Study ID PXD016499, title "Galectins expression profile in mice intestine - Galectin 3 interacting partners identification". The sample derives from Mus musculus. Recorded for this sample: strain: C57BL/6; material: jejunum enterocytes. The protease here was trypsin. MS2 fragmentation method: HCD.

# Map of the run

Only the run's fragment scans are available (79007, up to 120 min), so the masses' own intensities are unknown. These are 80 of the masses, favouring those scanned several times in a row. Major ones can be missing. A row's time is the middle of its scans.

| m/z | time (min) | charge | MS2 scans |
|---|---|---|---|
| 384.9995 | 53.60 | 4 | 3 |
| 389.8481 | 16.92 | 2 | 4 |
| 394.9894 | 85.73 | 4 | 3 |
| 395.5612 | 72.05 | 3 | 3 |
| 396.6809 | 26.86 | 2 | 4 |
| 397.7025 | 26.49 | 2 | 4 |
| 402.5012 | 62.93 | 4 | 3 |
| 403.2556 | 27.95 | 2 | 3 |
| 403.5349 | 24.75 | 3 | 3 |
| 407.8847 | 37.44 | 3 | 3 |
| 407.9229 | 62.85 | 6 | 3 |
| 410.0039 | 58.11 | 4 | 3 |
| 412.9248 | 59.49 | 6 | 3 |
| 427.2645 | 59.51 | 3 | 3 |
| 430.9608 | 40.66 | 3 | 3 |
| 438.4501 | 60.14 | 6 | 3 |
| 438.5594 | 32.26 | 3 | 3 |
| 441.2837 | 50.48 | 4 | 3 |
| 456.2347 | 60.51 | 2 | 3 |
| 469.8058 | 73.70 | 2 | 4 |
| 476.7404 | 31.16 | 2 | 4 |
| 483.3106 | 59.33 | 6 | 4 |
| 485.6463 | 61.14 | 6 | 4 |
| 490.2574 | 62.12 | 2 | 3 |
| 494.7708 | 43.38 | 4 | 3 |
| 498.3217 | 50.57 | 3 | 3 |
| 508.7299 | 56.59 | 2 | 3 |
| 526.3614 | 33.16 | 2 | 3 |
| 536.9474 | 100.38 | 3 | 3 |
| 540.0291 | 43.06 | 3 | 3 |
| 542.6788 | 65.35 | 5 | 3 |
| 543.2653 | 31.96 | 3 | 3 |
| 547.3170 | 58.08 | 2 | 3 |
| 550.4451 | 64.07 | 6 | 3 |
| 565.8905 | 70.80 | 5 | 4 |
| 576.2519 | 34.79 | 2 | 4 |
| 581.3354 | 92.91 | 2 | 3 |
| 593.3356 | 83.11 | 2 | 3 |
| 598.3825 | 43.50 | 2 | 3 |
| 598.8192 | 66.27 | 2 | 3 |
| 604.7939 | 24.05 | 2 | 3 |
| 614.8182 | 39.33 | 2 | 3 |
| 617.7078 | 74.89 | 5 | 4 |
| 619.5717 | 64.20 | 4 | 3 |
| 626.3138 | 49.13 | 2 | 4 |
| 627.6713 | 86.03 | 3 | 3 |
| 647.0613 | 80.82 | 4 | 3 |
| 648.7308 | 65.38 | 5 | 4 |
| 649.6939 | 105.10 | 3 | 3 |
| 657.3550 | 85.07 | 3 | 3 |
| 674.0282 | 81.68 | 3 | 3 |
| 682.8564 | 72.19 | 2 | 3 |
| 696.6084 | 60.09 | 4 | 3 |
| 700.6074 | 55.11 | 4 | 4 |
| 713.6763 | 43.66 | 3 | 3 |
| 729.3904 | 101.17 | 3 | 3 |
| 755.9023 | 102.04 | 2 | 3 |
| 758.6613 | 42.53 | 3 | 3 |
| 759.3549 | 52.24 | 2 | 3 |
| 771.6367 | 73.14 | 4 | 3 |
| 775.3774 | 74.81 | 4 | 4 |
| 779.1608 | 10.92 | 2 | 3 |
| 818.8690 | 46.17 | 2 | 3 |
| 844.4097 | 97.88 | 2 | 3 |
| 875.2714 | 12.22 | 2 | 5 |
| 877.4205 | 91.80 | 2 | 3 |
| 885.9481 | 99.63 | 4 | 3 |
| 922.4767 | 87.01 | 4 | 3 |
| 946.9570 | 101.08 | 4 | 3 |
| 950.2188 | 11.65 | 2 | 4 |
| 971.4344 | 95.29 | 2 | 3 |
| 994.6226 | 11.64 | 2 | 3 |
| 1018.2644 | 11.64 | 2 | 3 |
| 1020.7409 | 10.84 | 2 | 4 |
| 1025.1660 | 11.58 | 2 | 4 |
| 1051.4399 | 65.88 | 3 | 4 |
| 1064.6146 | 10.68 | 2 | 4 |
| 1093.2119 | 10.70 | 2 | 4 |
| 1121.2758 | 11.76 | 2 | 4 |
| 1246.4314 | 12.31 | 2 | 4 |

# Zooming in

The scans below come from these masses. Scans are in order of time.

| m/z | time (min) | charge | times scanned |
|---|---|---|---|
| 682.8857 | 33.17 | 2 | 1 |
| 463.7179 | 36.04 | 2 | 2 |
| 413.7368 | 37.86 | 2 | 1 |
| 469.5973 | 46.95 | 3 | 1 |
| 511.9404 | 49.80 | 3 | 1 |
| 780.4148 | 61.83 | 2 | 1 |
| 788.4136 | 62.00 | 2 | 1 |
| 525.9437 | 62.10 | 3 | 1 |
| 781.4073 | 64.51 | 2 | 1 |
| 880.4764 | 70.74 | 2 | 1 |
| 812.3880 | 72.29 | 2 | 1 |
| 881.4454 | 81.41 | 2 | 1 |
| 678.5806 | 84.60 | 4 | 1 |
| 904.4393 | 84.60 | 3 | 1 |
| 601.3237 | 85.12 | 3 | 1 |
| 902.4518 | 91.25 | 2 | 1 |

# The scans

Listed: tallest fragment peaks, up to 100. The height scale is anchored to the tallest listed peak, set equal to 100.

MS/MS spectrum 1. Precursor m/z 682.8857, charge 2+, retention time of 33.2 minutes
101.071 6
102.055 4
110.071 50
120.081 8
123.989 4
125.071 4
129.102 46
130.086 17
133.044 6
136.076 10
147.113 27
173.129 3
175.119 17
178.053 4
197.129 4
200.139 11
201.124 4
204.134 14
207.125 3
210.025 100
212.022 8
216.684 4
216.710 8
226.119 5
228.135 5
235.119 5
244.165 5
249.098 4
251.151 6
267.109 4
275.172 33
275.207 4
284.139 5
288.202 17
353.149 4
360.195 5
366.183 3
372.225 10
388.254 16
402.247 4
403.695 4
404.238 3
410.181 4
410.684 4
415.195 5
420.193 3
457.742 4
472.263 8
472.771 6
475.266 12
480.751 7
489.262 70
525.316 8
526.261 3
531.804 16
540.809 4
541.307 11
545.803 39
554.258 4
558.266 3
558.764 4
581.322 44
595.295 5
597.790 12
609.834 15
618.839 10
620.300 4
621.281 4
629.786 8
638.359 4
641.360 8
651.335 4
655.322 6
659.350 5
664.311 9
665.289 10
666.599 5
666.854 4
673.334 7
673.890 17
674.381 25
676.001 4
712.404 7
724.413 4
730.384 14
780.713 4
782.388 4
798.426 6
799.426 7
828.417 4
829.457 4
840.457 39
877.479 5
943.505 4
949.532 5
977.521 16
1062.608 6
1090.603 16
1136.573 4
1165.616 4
Putative peptide: REELLAQHLAGK, probability 99%
Identified fragments: 101.071 (Imm-Q), 102.055 (Imm-E), 110.071 (Imm-H), 129.102 (y1-18), 130.086 (y1-17), 147.113 (y1), 204.134 (y2), 251.151 (HL internal), 275.172 (y3), 388.254 (y4), 415.195 (b3), 480.751 (b8-17^2+), 489.262 (b8^2+), 525.316 (y5), 531.804 (y10-17^2+), 545.803 (b9^2+), 581.322 (b10^2+), 609.834 (b11^2+), 641.360 (b5), 674.381 (precursor-17^2+), 712.404 (b6), 724.413 (y7), 840.457 (b7), 977.521 (b8), 1062.608 (y10-17), 1090.603 (b9)

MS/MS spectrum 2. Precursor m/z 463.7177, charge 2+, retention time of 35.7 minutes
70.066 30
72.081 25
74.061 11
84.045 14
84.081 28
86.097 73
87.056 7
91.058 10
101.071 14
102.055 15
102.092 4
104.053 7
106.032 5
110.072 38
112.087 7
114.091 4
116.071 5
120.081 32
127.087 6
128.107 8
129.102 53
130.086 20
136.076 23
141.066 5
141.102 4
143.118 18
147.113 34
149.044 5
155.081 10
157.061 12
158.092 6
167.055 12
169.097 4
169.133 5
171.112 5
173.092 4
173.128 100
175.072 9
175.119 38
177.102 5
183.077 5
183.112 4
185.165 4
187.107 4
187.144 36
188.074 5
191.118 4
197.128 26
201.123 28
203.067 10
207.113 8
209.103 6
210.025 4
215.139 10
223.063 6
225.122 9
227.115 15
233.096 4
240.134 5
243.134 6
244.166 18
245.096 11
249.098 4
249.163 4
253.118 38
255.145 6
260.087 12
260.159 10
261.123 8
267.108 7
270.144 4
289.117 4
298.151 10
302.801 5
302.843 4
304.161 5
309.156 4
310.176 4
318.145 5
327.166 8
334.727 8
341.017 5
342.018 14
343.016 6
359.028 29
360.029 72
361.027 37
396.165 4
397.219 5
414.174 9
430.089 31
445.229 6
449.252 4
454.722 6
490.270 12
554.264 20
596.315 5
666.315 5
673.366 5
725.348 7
Putative peptide: SDGIPM[Oxidation]YK, probability 99%
Identified fragments: 70.066 (Imm-P), 84.081 (Imm-K-17), 86.097 (Imm-L/I), 104.053 (Imm-M), 129.102 (y1-18), 130.086 (y1-17), 136.076 (Imm-Y), 147.113 (y1), 175.072 (a2), 203.067 (b2), 260.087 (b3), 310.176 (y2), 490.270 (y4-64), 554.264 (y4)

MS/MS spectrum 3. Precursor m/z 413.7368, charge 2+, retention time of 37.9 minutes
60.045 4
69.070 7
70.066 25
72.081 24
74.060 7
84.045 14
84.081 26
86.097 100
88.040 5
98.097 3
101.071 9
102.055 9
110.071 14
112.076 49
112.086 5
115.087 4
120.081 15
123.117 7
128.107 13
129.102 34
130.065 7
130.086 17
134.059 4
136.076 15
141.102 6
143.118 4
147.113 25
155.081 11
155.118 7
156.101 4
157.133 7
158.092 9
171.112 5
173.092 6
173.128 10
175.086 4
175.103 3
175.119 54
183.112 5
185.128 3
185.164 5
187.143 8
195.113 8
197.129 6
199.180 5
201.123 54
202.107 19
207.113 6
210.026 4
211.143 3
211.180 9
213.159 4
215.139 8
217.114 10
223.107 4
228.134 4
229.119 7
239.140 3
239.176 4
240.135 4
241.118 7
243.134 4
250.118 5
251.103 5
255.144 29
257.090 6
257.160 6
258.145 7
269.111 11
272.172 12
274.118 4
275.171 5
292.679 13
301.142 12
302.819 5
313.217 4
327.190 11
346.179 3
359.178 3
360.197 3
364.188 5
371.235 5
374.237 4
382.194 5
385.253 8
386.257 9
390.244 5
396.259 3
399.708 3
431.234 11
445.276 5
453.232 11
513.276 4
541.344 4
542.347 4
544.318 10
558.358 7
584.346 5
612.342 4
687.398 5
Putative peptide: [Acetyl]-PELAVQK, probability 99%
Identified fragments: 70.066 (Imm-P), 72.081 (Imm-V), 84.045 (Imm-E-18), 84.081 (Imm-K-17), 86.097 (Imm-L/I), 101.071 (Imm-Q), 102.055 (Imm-E), 112.076 (a1), 129.102 (y1-18), 130.086 (y1-17), 147.113 (y1), 241.118 (a2), 251.103 (b2-18), 257.160 (y2-18), 258.145 (y2-17), 269.111 (b2), 275.171 (y2), 364.188 (b3-18), 374.237 (y3), 382.194 (b3), 445.276 (y4), 453.232 (b4), 558.358 (y5), 687.398 (y6)

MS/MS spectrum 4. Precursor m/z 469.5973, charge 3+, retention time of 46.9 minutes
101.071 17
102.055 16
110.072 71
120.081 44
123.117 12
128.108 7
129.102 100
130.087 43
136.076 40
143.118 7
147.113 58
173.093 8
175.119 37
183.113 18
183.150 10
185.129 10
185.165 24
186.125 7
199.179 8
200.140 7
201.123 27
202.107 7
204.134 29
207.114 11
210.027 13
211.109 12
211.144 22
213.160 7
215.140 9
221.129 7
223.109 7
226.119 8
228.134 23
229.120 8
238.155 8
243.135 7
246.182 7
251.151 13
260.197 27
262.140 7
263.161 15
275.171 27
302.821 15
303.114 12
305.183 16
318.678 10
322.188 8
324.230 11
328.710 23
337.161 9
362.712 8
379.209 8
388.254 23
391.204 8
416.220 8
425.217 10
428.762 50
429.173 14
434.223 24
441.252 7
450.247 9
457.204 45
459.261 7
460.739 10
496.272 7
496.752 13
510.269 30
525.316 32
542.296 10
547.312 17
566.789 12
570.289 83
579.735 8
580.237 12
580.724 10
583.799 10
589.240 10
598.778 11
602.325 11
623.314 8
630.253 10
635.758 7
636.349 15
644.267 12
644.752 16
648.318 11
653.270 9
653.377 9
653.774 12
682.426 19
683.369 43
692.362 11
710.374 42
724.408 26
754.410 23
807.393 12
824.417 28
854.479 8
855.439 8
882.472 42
Relative to scan 1, this peptide measures about 42.01 Da heavier. The peaks in common include scan 1's y1, y2, y3, y4, y5 and y7. Moved by the same mass, divided by the ion's charge: scan 1's b3 to 457.204, b5 to 683.369, b6 to 754.410, b7 to 882.472, b8^2+ to 510.269.
Putative peptide: [Acetyl]-REELLAQHLAGK, probability 70%; alternatively another sequence or form, probability 30%
Identified fragments: 101.071 (Imm-Q), 102.055 (Imm-E), 110.072 (Imm-H), 129.102 (y1-18), 130.087 (y1-17), 147.113 (y1), 186.125 (y2-18), 204.134 (y2), 263.161 (y5^2+), 275.171 (y3), 318.678 (y6-17^2+), 322.188 (HLA internal), 337.161 (AQH internal), 362.712 (y7^2+), 379.209 (QHL internal), 388.254 (y4), 450.247 (LAQH internal), 457.204 (b3), 510.269 (b8^2+), 525.316 (y5), 542.296 (a4), 570.289 (b4), 602.325 (b10^2+), 636.349 (y6-17), 653.377 (y6), 683.369 (b5), 724.408 (y7), 754.410 (b6), 854.479 (a7), 882.472 (b7)

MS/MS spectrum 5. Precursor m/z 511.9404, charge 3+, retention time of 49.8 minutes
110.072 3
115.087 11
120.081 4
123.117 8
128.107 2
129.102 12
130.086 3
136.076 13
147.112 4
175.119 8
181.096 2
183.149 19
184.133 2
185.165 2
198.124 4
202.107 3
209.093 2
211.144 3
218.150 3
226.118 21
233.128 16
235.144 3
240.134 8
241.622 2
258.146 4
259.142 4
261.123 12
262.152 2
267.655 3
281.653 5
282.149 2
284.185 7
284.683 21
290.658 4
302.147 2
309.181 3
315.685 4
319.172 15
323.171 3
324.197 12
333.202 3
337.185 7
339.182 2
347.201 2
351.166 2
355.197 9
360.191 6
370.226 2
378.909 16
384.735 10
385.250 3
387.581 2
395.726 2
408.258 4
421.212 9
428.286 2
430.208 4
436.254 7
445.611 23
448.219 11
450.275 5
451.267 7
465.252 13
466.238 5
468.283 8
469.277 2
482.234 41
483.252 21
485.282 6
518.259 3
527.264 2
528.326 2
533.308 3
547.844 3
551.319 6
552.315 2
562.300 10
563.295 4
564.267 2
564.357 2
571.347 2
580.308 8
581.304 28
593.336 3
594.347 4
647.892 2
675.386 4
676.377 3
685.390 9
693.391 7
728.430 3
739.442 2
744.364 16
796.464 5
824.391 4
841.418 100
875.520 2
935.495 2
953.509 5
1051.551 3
Putative peptide: EKPQPIPYVYGSR, probability 99%
Identified fragments: 136.076 (Imm-Y), 175.119 (y1), 183.149 (PI-28 internal), 198.124 (PQ-28 internal), 211.144 (PI internal), 226.118 (PQ internal), 233.128 (b4-18^2+), 240.134 (b2-18), 241.622 (y4^2+), 258.146 (b2), 261.123 (PY internal), 262.152 (y2), 281.653 (b5-18^2+), 290.658 (b5^2+), 302.147 (y3-17), 319.172 (y3), 323.171 (PQP internal), 337.185 (b3-18), 347.201 (b6^2+), 355.197 (b3), 360.191 (PYV internal), 395.726 (b7^2+), 421.212 (y7^2+), 436.254 (PQPI internal), 451.267 (KPQP internal), 482.234 (y4), 483.252 (b4), 533.308 (PQPIP internal), 552.315 (a5), 562.300 (b5-18), 563.295 (y5-18), 580.308 (b5), 581.304 (y5), 675.386 (b6-18), 693.391 (b6), 744.364 (y6), 824.391 (y7-17), 841.418 (y7), 935.495 (b8-18), 953.509 (b8), 1051.551 (y9)

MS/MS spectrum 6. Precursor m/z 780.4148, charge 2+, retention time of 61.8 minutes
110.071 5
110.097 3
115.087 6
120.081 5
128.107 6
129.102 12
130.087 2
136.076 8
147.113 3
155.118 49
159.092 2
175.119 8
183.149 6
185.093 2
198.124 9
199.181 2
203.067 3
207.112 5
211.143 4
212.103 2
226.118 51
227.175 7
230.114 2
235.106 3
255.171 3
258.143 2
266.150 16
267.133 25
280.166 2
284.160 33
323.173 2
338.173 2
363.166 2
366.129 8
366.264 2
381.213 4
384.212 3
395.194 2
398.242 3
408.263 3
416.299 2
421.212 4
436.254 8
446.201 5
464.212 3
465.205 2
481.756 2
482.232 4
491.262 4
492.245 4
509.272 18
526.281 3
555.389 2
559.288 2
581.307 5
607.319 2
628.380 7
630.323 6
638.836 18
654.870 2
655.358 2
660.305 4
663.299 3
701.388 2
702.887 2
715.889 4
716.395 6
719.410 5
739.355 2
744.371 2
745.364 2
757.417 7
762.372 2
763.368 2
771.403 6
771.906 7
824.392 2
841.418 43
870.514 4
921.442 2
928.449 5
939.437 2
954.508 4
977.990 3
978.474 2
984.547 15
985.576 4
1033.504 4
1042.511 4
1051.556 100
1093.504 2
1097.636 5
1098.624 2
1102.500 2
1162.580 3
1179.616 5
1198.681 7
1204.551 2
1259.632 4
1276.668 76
Relative to scan 5, this peptide measures about 26.02 Da heavier. The peaks in common include scan 5's y1, y4, y5, y6, y7, y7^2+ and y9. Shifted by that mass: scan 5's b2 to 284.160, b3 to 381.213, b4 to 509.272, b6 to 719.410.
Putative peptide: [Delta:H(2)C(2)]-EKPQPIPYVYGSR, probability 85%; alternatively another sequence or form, probability 15%
Identified fragments: 136.076 (Imm-Y), 175.119 (y1), 183.149 (PI-28 internal), 198.124 (PQ-28 internal), 211.143 (PI internal), 226.118 (PQ internal), 266.150 (b2-18), 267.133 (b2-17), 284.160 (b2), 323.173 (PQP internal), 381.213 (b3), 421.212 (y7^2+), 436.254 (PQPI internal), 465.205 (y4-17), 481.756 (b8-17^2+), 482.232 (y4), 491.262 (b4-18), 492.245 (b4-17), 509.272 (b4), 526.281 (y9^2+), 581.307 (y5), 630.323 (y11-17^2+), 638.836 (y11^2+), 702.887 (y12^2+), 719.410 (b6), 744.371 (y6), 771.403 (precursor-18^2+), 771.906 (precursor-17^2+), 824.392 (y7-17), 841.418 (y7), 954.508 (y8), 1051.556 (y9), 1162.580 (y10-17), 1179.616 (y10), 1259.632 (y11-17), 1276.668 (y11)

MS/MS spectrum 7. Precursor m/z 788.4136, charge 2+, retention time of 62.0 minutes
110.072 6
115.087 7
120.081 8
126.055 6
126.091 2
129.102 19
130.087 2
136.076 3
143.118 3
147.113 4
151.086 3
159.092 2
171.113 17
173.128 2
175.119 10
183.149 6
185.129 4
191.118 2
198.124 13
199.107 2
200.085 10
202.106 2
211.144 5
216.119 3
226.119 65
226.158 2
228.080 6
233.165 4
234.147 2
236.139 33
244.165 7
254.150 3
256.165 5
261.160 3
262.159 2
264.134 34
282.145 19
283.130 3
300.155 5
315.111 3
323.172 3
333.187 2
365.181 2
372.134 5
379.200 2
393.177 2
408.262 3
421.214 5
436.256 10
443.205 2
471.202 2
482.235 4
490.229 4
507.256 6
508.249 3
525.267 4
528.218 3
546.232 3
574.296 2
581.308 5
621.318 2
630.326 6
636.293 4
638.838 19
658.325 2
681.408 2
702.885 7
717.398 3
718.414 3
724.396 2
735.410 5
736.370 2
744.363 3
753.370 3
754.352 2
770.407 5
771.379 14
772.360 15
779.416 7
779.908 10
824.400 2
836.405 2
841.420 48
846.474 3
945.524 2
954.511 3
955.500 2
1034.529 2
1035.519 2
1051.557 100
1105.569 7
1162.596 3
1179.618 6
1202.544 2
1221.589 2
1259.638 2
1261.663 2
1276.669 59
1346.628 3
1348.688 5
Relative to scan 5, the neutral mass is about 42.01 Da heavier. The peaks in common include scan 5's y1, y4, y5, y6, y7, y7^2+ and y9. Moved by the same mass: that scan's b2 to 300.155, b4 to 525.267, b6 to 735.410.
Putative peptide: [Acetyl]-EKPQPIPYVYGSR, probability 85%; alternatively another sequence or form, probability 15%
Identified fragments: 136.076 (Imm-Y), 175.119 (y1), 183.149 (PI-28 internal), 198.124 (PQ-28 internal), 211.144 (PI internal), 226.119 (PQ internal), 282.145 (b2-18), 283.130 (b2-17), 300.155 (b2), 323.172 (PQP internal), 379.200 (b3-18), 421.214 (y7^2+), 436.256 (PQPI internal), 482.235 (y4), 507.256 (b4-18), 525.267 (b4), 581.308 (y5), 630.326 (y11-17^2+), 638.838 (y11^2+), 702.885 (y12^2+), 717.398 (b6-18), 735.410 (b6), 744.363 (y6), 824.400 (y7-17), 841.420 (y7), 954.511 (y8), 1034.529 (y9-17), 1051.557 (y9), 1162.596 (y10-17), 1179.618 (y10), 1259.638 (y11-17), 1276.669 (y11)

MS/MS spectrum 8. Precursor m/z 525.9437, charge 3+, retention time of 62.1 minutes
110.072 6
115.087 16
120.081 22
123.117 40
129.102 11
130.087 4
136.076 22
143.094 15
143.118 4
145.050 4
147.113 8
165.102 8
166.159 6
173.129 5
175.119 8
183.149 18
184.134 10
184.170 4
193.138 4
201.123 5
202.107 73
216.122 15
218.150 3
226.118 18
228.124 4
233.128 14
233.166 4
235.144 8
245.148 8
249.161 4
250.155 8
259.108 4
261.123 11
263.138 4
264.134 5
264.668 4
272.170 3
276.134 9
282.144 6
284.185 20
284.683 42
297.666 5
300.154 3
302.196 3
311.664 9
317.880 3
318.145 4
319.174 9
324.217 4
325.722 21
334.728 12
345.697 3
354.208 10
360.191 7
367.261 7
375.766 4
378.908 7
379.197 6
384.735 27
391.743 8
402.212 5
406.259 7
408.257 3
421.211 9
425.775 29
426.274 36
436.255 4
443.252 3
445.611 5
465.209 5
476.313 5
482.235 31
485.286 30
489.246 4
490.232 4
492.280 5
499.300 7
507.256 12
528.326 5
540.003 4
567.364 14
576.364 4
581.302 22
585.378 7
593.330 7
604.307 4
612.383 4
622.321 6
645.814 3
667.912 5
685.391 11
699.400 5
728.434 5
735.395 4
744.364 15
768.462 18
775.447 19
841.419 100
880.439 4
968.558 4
Same neutral mass as scan 7, in a different charge state and at about the same time. Recurring here: scan 7's b2, b6, y1, y4, y5, y6, y7 and y7^2+.
Putative peptide: [Acetyl]-EKPQPIPYVYGSR, probability 85%; alternatively another sequence or form, probability 15%
Identified fragments: 136.076 (Imm-Y), 175.119 (y1), 263.138 (b4^2+), 282.144 (b2-18), 300.154 (b2), 311.664 (b5^2+), 319.174 (y3), 360.191 (PYV internal), 379.197 (b3-18), 421.211 (y7^2+), 436.255 (PQPI internal), 465.209 (y4-17), 482.235 (y4), 507.256 (b4-18), 581.302 (y5), 604.307 (b5-18), 622.321 (b5), 735.395 (b6), 744.364 (y6), 841.419 (y7)

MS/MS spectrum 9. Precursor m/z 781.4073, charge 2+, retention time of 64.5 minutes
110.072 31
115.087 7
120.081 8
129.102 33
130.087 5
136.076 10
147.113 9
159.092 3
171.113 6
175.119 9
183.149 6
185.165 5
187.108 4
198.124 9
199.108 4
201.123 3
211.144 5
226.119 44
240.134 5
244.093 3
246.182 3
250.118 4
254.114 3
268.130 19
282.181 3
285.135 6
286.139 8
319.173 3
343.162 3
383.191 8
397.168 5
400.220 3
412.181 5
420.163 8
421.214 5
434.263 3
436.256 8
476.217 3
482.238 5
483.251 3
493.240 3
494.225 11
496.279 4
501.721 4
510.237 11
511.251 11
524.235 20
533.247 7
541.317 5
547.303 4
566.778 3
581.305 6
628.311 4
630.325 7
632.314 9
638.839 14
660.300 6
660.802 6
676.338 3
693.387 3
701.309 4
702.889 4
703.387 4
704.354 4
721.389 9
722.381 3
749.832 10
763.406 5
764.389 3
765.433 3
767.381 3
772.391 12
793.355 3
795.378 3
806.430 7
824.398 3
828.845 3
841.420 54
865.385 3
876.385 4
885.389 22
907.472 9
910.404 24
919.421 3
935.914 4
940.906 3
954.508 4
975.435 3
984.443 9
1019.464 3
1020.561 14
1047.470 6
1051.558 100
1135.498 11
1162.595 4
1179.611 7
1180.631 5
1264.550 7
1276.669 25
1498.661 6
Relative to scan 5, this peptide measures about 28.00 Da heavier. The peaks in common include that scan's y1, y3, y4, y5, y7, y7^2+ and y9. Shifted by that mass: scan 5's b2 to 286.139, b3 to 383.191, b4 to 511.251, b6 to 721.389.
Putative peptide: [Formyl]-EKPQPIPYVYGSR, probability 85%; alternatively another sequence or form, probability 15%
Identified fragments: 136.076 (Imm-Y), 175.119 (y1), 268.130 (b2-18), 286.139 (b2), 319.173 (y3), 383.191 (b3), 421.214 (y7^2+), 436.256 (PQPI internal), 482.238 (y4), 493.240 (b4-18), 494.225 (b4-17), 511.251 (b4), 581.305 (y5), 630.325 (y11-17^2+), 638.839 (y11^2+), 702.889 (y12^2+), 703.387 (y12^2+ isotope), 721.389 (b6), 824.398 (y7-17), 841.420 (y7), 954.508 (y8), 1051.558 (y9), 1162.595 (y10-17), 1179.611 (y10), 1276.669 (y11)

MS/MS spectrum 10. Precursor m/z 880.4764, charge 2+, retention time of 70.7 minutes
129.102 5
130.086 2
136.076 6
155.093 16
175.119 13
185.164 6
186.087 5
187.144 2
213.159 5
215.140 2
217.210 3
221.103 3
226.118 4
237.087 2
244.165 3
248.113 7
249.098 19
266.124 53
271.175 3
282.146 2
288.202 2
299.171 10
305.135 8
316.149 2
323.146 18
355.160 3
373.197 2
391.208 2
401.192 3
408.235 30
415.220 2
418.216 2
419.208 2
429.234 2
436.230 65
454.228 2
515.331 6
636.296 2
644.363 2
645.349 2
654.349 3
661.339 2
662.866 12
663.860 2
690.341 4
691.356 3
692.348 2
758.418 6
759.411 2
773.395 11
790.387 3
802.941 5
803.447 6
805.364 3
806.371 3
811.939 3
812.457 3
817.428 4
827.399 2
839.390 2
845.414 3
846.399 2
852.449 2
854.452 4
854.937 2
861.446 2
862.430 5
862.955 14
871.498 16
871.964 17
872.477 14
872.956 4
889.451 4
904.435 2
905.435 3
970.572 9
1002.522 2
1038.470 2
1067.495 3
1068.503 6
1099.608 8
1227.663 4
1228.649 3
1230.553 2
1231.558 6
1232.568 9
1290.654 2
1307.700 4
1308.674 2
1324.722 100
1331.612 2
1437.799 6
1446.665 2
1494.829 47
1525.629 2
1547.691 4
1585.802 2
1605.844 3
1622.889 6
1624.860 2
Putative peptide: HQGLPQEVLNENLLR, probability 99%
Identified fragments: 175.119 (y1), 185.164 (VL-28 internal), 186.087 (QG internal), 213.159 (VL internal), 226.118 (PQ internal), 248.113 (b2-18), 249.098 (b2-17), 266.124 (b2), 271.175 (y2-17), 288.202 (y2), 299.171 (QGL internal), 305.135 (b3-18), 323.146 (b3), 355.160 (PQE internal), 408.235 (a4), 418.216 (b4-18), 419.208 (b4-17), 436.230 (b4), 454.228 (PQEV internal), 515.331 (y4), 644.363 (y5), 654.349 (y11-17^2+), 661.339 (b6), 662.866 (y11^2+), 758.418 (y6), 790.387 (b7), 802.941 (y14-18^2+), 803.447 (y14-18^2+ isotope), 811.939 (y14^2+), 871.498 (y7), 871.964 (precursor-17^2+), 889.451 (b8), 970.572 (y8), 1002.522 (b9), 1099.608 (y9), 1227.663 (y10), 1307.700 (y11-17), 1324.722 (y11), 1437.799 (y12), 1494.829 (y13), 1605.844 (y14-17), 1622.889 (y14)

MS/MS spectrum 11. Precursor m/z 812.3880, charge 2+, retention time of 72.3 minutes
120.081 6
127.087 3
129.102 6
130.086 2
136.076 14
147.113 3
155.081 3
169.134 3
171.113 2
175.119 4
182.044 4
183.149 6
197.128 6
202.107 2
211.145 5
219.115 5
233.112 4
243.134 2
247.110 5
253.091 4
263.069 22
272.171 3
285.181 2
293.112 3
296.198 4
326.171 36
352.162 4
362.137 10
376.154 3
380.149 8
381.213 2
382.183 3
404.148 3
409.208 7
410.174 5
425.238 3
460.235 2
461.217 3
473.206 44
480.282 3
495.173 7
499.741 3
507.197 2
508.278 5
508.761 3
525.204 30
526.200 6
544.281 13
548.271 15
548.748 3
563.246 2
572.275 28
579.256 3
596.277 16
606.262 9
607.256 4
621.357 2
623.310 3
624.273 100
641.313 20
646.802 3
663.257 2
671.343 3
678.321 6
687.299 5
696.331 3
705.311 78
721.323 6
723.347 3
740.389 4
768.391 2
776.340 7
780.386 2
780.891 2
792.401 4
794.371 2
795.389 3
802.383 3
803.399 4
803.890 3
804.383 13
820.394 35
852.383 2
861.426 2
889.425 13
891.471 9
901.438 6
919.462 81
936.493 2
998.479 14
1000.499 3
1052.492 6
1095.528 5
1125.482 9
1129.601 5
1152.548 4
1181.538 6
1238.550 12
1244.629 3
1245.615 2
Putative peptide: GSQHDVPVVPLDM[Oxidation]VD, probability 99%
Identified fragments: 169.134 (VP-28 internal), 183.149 (PL-28 internal), 197.128 (VP internal), 211.145 (PL internal), 219.115 (M[Oxidation]V-28 internal), 233.112 (y2), 247.110 (M[Oxidation]V internal), 253.091 (HD internal), 263.069 (DM[Oxidation] internal), 296.198 (VPV internal), 326.171 (PLD internal), 352.162 (b7-18^2+), 362.137 (y3-18), 376.154 (LDM[Oxidation] internal), 380.149 (y3), 382.183 (a4), 410.174 (b4), 425.238 (VPLD internal), 460.235 (b9^2+), 473.206 (PLDM[Oxidation] internal), 495.173 (y4), 507.197 (b5-18), 508.761 (b10^2+), 525.204 (b5), 572.275 (PLDM[Oxidation]V internal), 596.277 (a6), 606.262 (b6-18), 621.357 (PVVPLD internal), 624.273 (b6), 641.313 (y6-64), 687.299 (y6-18), 696.331 (b13^2+), 705.311 (y6), 721.323 (b7), 780.386 (precursor-64^2+), 780.891 (precursor-64^2+ isotope), 792.401 (a8), 802.383 (b8-18), 804.383 (y7), 820.394 (b8), 891.471 (a9), 919.462 (b9), 1000.499 (y9), 1129.601 (b11), 1244.629 (b12)

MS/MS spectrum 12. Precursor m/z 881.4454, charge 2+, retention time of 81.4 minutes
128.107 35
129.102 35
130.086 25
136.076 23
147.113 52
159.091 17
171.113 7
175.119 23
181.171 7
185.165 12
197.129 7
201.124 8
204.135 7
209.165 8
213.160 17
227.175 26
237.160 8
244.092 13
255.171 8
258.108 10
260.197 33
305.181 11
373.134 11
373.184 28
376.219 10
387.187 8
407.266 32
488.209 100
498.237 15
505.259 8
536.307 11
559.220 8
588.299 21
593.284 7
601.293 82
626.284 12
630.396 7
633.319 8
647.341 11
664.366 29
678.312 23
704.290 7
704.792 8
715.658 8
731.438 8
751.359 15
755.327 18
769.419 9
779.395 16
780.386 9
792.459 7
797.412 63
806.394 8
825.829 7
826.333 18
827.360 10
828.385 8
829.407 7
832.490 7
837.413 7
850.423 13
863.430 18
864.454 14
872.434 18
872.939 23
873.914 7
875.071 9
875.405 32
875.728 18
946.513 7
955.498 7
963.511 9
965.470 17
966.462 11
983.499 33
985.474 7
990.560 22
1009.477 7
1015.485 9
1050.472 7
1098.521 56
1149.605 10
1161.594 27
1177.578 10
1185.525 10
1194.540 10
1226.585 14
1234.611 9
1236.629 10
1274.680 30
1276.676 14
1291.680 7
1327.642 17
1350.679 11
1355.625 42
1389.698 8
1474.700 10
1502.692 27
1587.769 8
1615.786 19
Putative peptide: RTDDIPVWDQEFLK, probability 99%
Identified fragments: 129.102 (y1-18), 130.086 (y1-17), 147.113 (y1), 159.091 (Imm-W), 197.129 (PV internal), 244.092 (DQ internal), 258.108 (QE internal), 260.197 (y2), 373.134 (DQE internal), 373.184 (b3), 407.266 (y3), 488.209 (b4), 498.237 (PVWD internal), 536.307 (y4), 601.293 (b5), 647.341 (y5-17), 664.366 (y5), 678.312 (b11^2+), 769.419 (a7), 779.395 (y6), 780.386 (b7-17), 797.412 (b7), 872.434 (precursor-18^2+), 872.939 (precursor-17^2+), 955.498 (a8), 965.470 (y7), 966.462 (b8-17), 983.499 (b8), 1098.521 (b9), 1161.594 (y9), 1226.585 (b10), 1274.680 (y10), 1355.625 (b11), 1389.698 (y11), 1474.700 (a12), 1502.692 (b12), 1587.769 (y13-18), 1615.786 (b13)
Probable second peptide in the scan: VTEGVVDVIVYPSAADK, 2+, precursor 881.47. Ions: 201.124 (b2), 387.187 (b4), 588.299 (y6), 751.359 (y7), 963.511 (y9), 1276.676 (y12)

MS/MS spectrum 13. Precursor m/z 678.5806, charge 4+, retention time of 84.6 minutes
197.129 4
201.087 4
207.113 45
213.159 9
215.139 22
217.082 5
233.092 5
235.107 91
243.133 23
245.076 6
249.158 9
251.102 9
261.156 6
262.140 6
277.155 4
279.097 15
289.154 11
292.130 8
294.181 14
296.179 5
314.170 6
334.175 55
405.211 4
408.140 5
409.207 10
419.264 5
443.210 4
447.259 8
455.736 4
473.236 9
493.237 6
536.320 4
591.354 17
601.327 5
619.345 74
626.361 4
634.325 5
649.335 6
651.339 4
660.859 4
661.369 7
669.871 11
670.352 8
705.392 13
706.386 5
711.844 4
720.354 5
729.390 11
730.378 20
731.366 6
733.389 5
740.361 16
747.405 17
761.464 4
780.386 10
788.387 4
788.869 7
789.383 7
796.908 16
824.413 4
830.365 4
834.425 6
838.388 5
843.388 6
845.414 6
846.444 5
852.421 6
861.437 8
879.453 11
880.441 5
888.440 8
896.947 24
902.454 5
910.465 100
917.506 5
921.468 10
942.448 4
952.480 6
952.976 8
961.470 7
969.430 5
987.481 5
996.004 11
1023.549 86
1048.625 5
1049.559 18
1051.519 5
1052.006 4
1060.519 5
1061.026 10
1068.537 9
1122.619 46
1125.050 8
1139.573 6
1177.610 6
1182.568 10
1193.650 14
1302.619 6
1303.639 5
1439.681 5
Putative peptide: ALYDEESTIIHHYAFSENPTVFK, probability 98%
Identified fragments: 197.129 (y3^2+), 277.155 (y2-17), 294.181 (y2), 296.179 (y5^2+), 409.207 (y7-17^2+), 591.354 (y5), 705.392 (y6), 711.844 (y12-17^2+), 720.354 (y12^2+), 788.869 (y13^2+), 834.425 (y7), 845.414 (y14^2+), 921.468 (y8), 952.480 (y16^2+), 952.976 (y16^2+ isotope), 987.481 (y17-17^2+), 996.004 (y17^2+), 1051.519 (y9-17), 1052.006 (y18-17^2+), 1060.519 (y18^2+), 1061.026 (y18^2+ isotope), 1068.537 (y9), 1125.050 (y19^2+), 1139.573 (y10), 1182.568 (y20^2+), 1302.619 (y11), 1439.681 (y12)
Probable second peptide in the scan: YAVLYQPLFDK, 2+, precursor 678.86. Ions: 235.107 (b2), 262.140 (y2), 334.175 (b3), 447.259 (b4), 619.345 (y5), 747.405 (y6), 910.465 (y7), 1023.549 (y8), 1122.619 (y9), 1193.650 (y10)

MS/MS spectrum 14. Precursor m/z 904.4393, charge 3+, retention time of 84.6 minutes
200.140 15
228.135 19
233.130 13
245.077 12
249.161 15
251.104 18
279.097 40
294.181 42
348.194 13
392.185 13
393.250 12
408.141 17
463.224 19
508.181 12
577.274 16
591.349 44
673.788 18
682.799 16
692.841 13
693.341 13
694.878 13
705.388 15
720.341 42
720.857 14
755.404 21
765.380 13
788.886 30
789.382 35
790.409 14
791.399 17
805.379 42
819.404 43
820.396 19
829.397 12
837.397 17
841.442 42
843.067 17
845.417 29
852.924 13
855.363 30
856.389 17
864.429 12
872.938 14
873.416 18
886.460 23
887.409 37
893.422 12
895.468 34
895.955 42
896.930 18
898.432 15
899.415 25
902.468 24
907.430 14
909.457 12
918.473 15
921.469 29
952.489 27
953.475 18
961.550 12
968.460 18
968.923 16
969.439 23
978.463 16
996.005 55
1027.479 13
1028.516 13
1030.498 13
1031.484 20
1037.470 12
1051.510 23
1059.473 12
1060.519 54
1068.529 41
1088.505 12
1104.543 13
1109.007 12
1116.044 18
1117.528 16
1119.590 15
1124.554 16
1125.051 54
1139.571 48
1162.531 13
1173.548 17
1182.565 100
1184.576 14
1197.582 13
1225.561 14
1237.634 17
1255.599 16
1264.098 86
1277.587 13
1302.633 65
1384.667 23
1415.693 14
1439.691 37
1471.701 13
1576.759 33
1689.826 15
Same neutral mass as scan 13, in a different charge state and at about the same time. Shared peaks include scan 13's y12^2+, y13^2+, y14^2+, y16^2+, y17^2+, y18^2+, y19^2+ and y20^2+.
Putative peptide: ALYDEESTIIHHYAFSENPTVFK, probability 99%
Identified fragments: 245.077 (DE internal), 251.104 (YD-28 internal), 279.097 (YD internal), 294.181 (y2), 348.194 (b3), 393.250 (y3), 408.141 (YDE internal), 463.224 (b4), 591.349 (y5), 705.388 (y6), 720.341 (y12^2+), 788.886 (y13^2+), 789.382 (y13^2+ isotope), 843.067 (y21^3+), 845.417 (y14^2+), 898.432 (precursor-18^3+), 921.469 (y8), 952.489 (y16^2+), 996.005 (y17^2+), 1051.510 (y9-17), 1060.519 (y18^2+), 1068.529 (y9), 1116.044 (y19-18^2+), 1117.528 (b10-18), 1125.051 (y19^2+), 1139.571 (y10), 1173.548 (y20-18^2+), 1182.565 (y20^2+), 1255.599 (y21-17^2+), 1264.098 (y21^2+), 1302.633 (y11), 1439.691 (y12), 1576.759 (y13), 1689.826 (y14)

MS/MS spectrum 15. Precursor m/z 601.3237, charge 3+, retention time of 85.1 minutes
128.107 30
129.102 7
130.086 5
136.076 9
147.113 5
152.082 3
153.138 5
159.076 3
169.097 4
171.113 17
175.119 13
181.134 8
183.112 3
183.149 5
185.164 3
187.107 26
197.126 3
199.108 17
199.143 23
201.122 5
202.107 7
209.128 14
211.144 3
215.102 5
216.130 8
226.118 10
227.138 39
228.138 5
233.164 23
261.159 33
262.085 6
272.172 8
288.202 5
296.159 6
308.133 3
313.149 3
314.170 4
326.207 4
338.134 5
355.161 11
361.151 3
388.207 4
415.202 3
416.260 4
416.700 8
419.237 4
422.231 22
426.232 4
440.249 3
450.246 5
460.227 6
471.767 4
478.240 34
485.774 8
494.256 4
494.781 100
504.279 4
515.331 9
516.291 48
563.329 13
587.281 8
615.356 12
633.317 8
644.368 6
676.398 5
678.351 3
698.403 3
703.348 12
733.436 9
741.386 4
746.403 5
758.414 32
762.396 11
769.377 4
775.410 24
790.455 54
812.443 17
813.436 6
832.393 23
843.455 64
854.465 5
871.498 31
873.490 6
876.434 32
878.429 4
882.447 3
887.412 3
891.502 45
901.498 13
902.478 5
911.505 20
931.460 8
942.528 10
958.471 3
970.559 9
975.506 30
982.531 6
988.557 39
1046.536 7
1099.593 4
Compared with scan 10, the neutral mass is about 42.01 Da heavier. Recurring here: that scan's y1, y2, y4, y5, y6, y7, y8 and y9. Shifted by that mass: that scan's b2 to 308.133, b4 to 478.240, b6 to 703.348, b7 to 832.393, b8 to 931.460.
Putative peptide: [Acetyl]-HQGLPQEVLNENLLR, probability 90%
Identified fragments: 152.082 (a1), 175.119 (y1), 288.202 (y2), 308.133 (b2), 416.700 (b7^2+), 450.246 (a4), 460.227 (b4-18), 478.240 (b4), 515.331 (y4), 644.368 (y5), 703.348 (b6), 741.386 (y6-17), 758.414 (y6), 832.393 (b7), 854.465 (y7-17), 871.498 (y7), 931.460 (b8), 970.559 (y8), 1099.593 (y9)

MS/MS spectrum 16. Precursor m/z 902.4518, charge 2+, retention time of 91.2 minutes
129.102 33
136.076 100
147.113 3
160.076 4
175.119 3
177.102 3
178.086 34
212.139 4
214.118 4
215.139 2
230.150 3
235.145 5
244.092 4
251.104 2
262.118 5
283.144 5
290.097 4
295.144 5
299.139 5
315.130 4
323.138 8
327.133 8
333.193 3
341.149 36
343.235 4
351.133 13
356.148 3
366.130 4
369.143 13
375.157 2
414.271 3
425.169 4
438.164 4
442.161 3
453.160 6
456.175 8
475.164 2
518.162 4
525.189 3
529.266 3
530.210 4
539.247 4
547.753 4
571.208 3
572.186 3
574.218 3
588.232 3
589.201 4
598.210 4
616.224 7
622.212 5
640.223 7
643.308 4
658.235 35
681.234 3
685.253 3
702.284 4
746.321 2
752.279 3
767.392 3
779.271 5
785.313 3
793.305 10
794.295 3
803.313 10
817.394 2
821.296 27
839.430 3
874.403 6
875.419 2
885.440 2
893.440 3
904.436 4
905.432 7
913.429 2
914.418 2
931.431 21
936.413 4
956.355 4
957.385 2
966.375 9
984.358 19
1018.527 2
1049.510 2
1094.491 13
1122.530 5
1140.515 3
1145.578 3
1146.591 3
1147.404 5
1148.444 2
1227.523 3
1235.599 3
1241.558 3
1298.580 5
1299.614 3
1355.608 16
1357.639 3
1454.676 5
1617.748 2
Putative peptide: not identified

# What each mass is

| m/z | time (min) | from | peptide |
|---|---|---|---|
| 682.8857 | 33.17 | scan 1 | REELLAQHLAGK |
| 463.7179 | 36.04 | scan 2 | SDGIPM[Oxidation]YK |
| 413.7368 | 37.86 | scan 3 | [Acetyl]-PELAVQK |
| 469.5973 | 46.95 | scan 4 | [Acetyl]-REELLAQHLAGK (uncertain) |
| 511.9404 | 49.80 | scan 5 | EKPQPIPYVYGSR |
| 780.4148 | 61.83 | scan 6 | [Delta:H(2)C(2)]-EKPQPIPYVYGSR |
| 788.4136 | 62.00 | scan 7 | [Acetyl]-EKPQPIPYVYGSR |
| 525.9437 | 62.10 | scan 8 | [Acetyl]-EKPQPIPYVYGSR |
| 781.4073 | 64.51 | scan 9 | [Formyl]-EKPQPIPYVYGSR |
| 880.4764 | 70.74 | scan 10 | HQGLPQEVLNENLLR |
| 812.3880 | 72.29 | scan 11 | GSQHDVPVVPLDM[Oxidation]VD |
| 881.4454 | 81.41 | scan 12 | RTDDIPVWDQEFLK |
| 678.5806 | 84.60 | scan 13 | ALYDEESTIIHHYAFSENPTVFK |
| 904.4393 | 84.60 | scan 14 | ALYDEESTIIHHYAFSENPTVFK |
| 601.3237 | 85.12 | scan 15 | [Acetyl]-HQGLPQEVLNENLLR |
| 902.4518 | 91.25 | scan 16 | unassigned |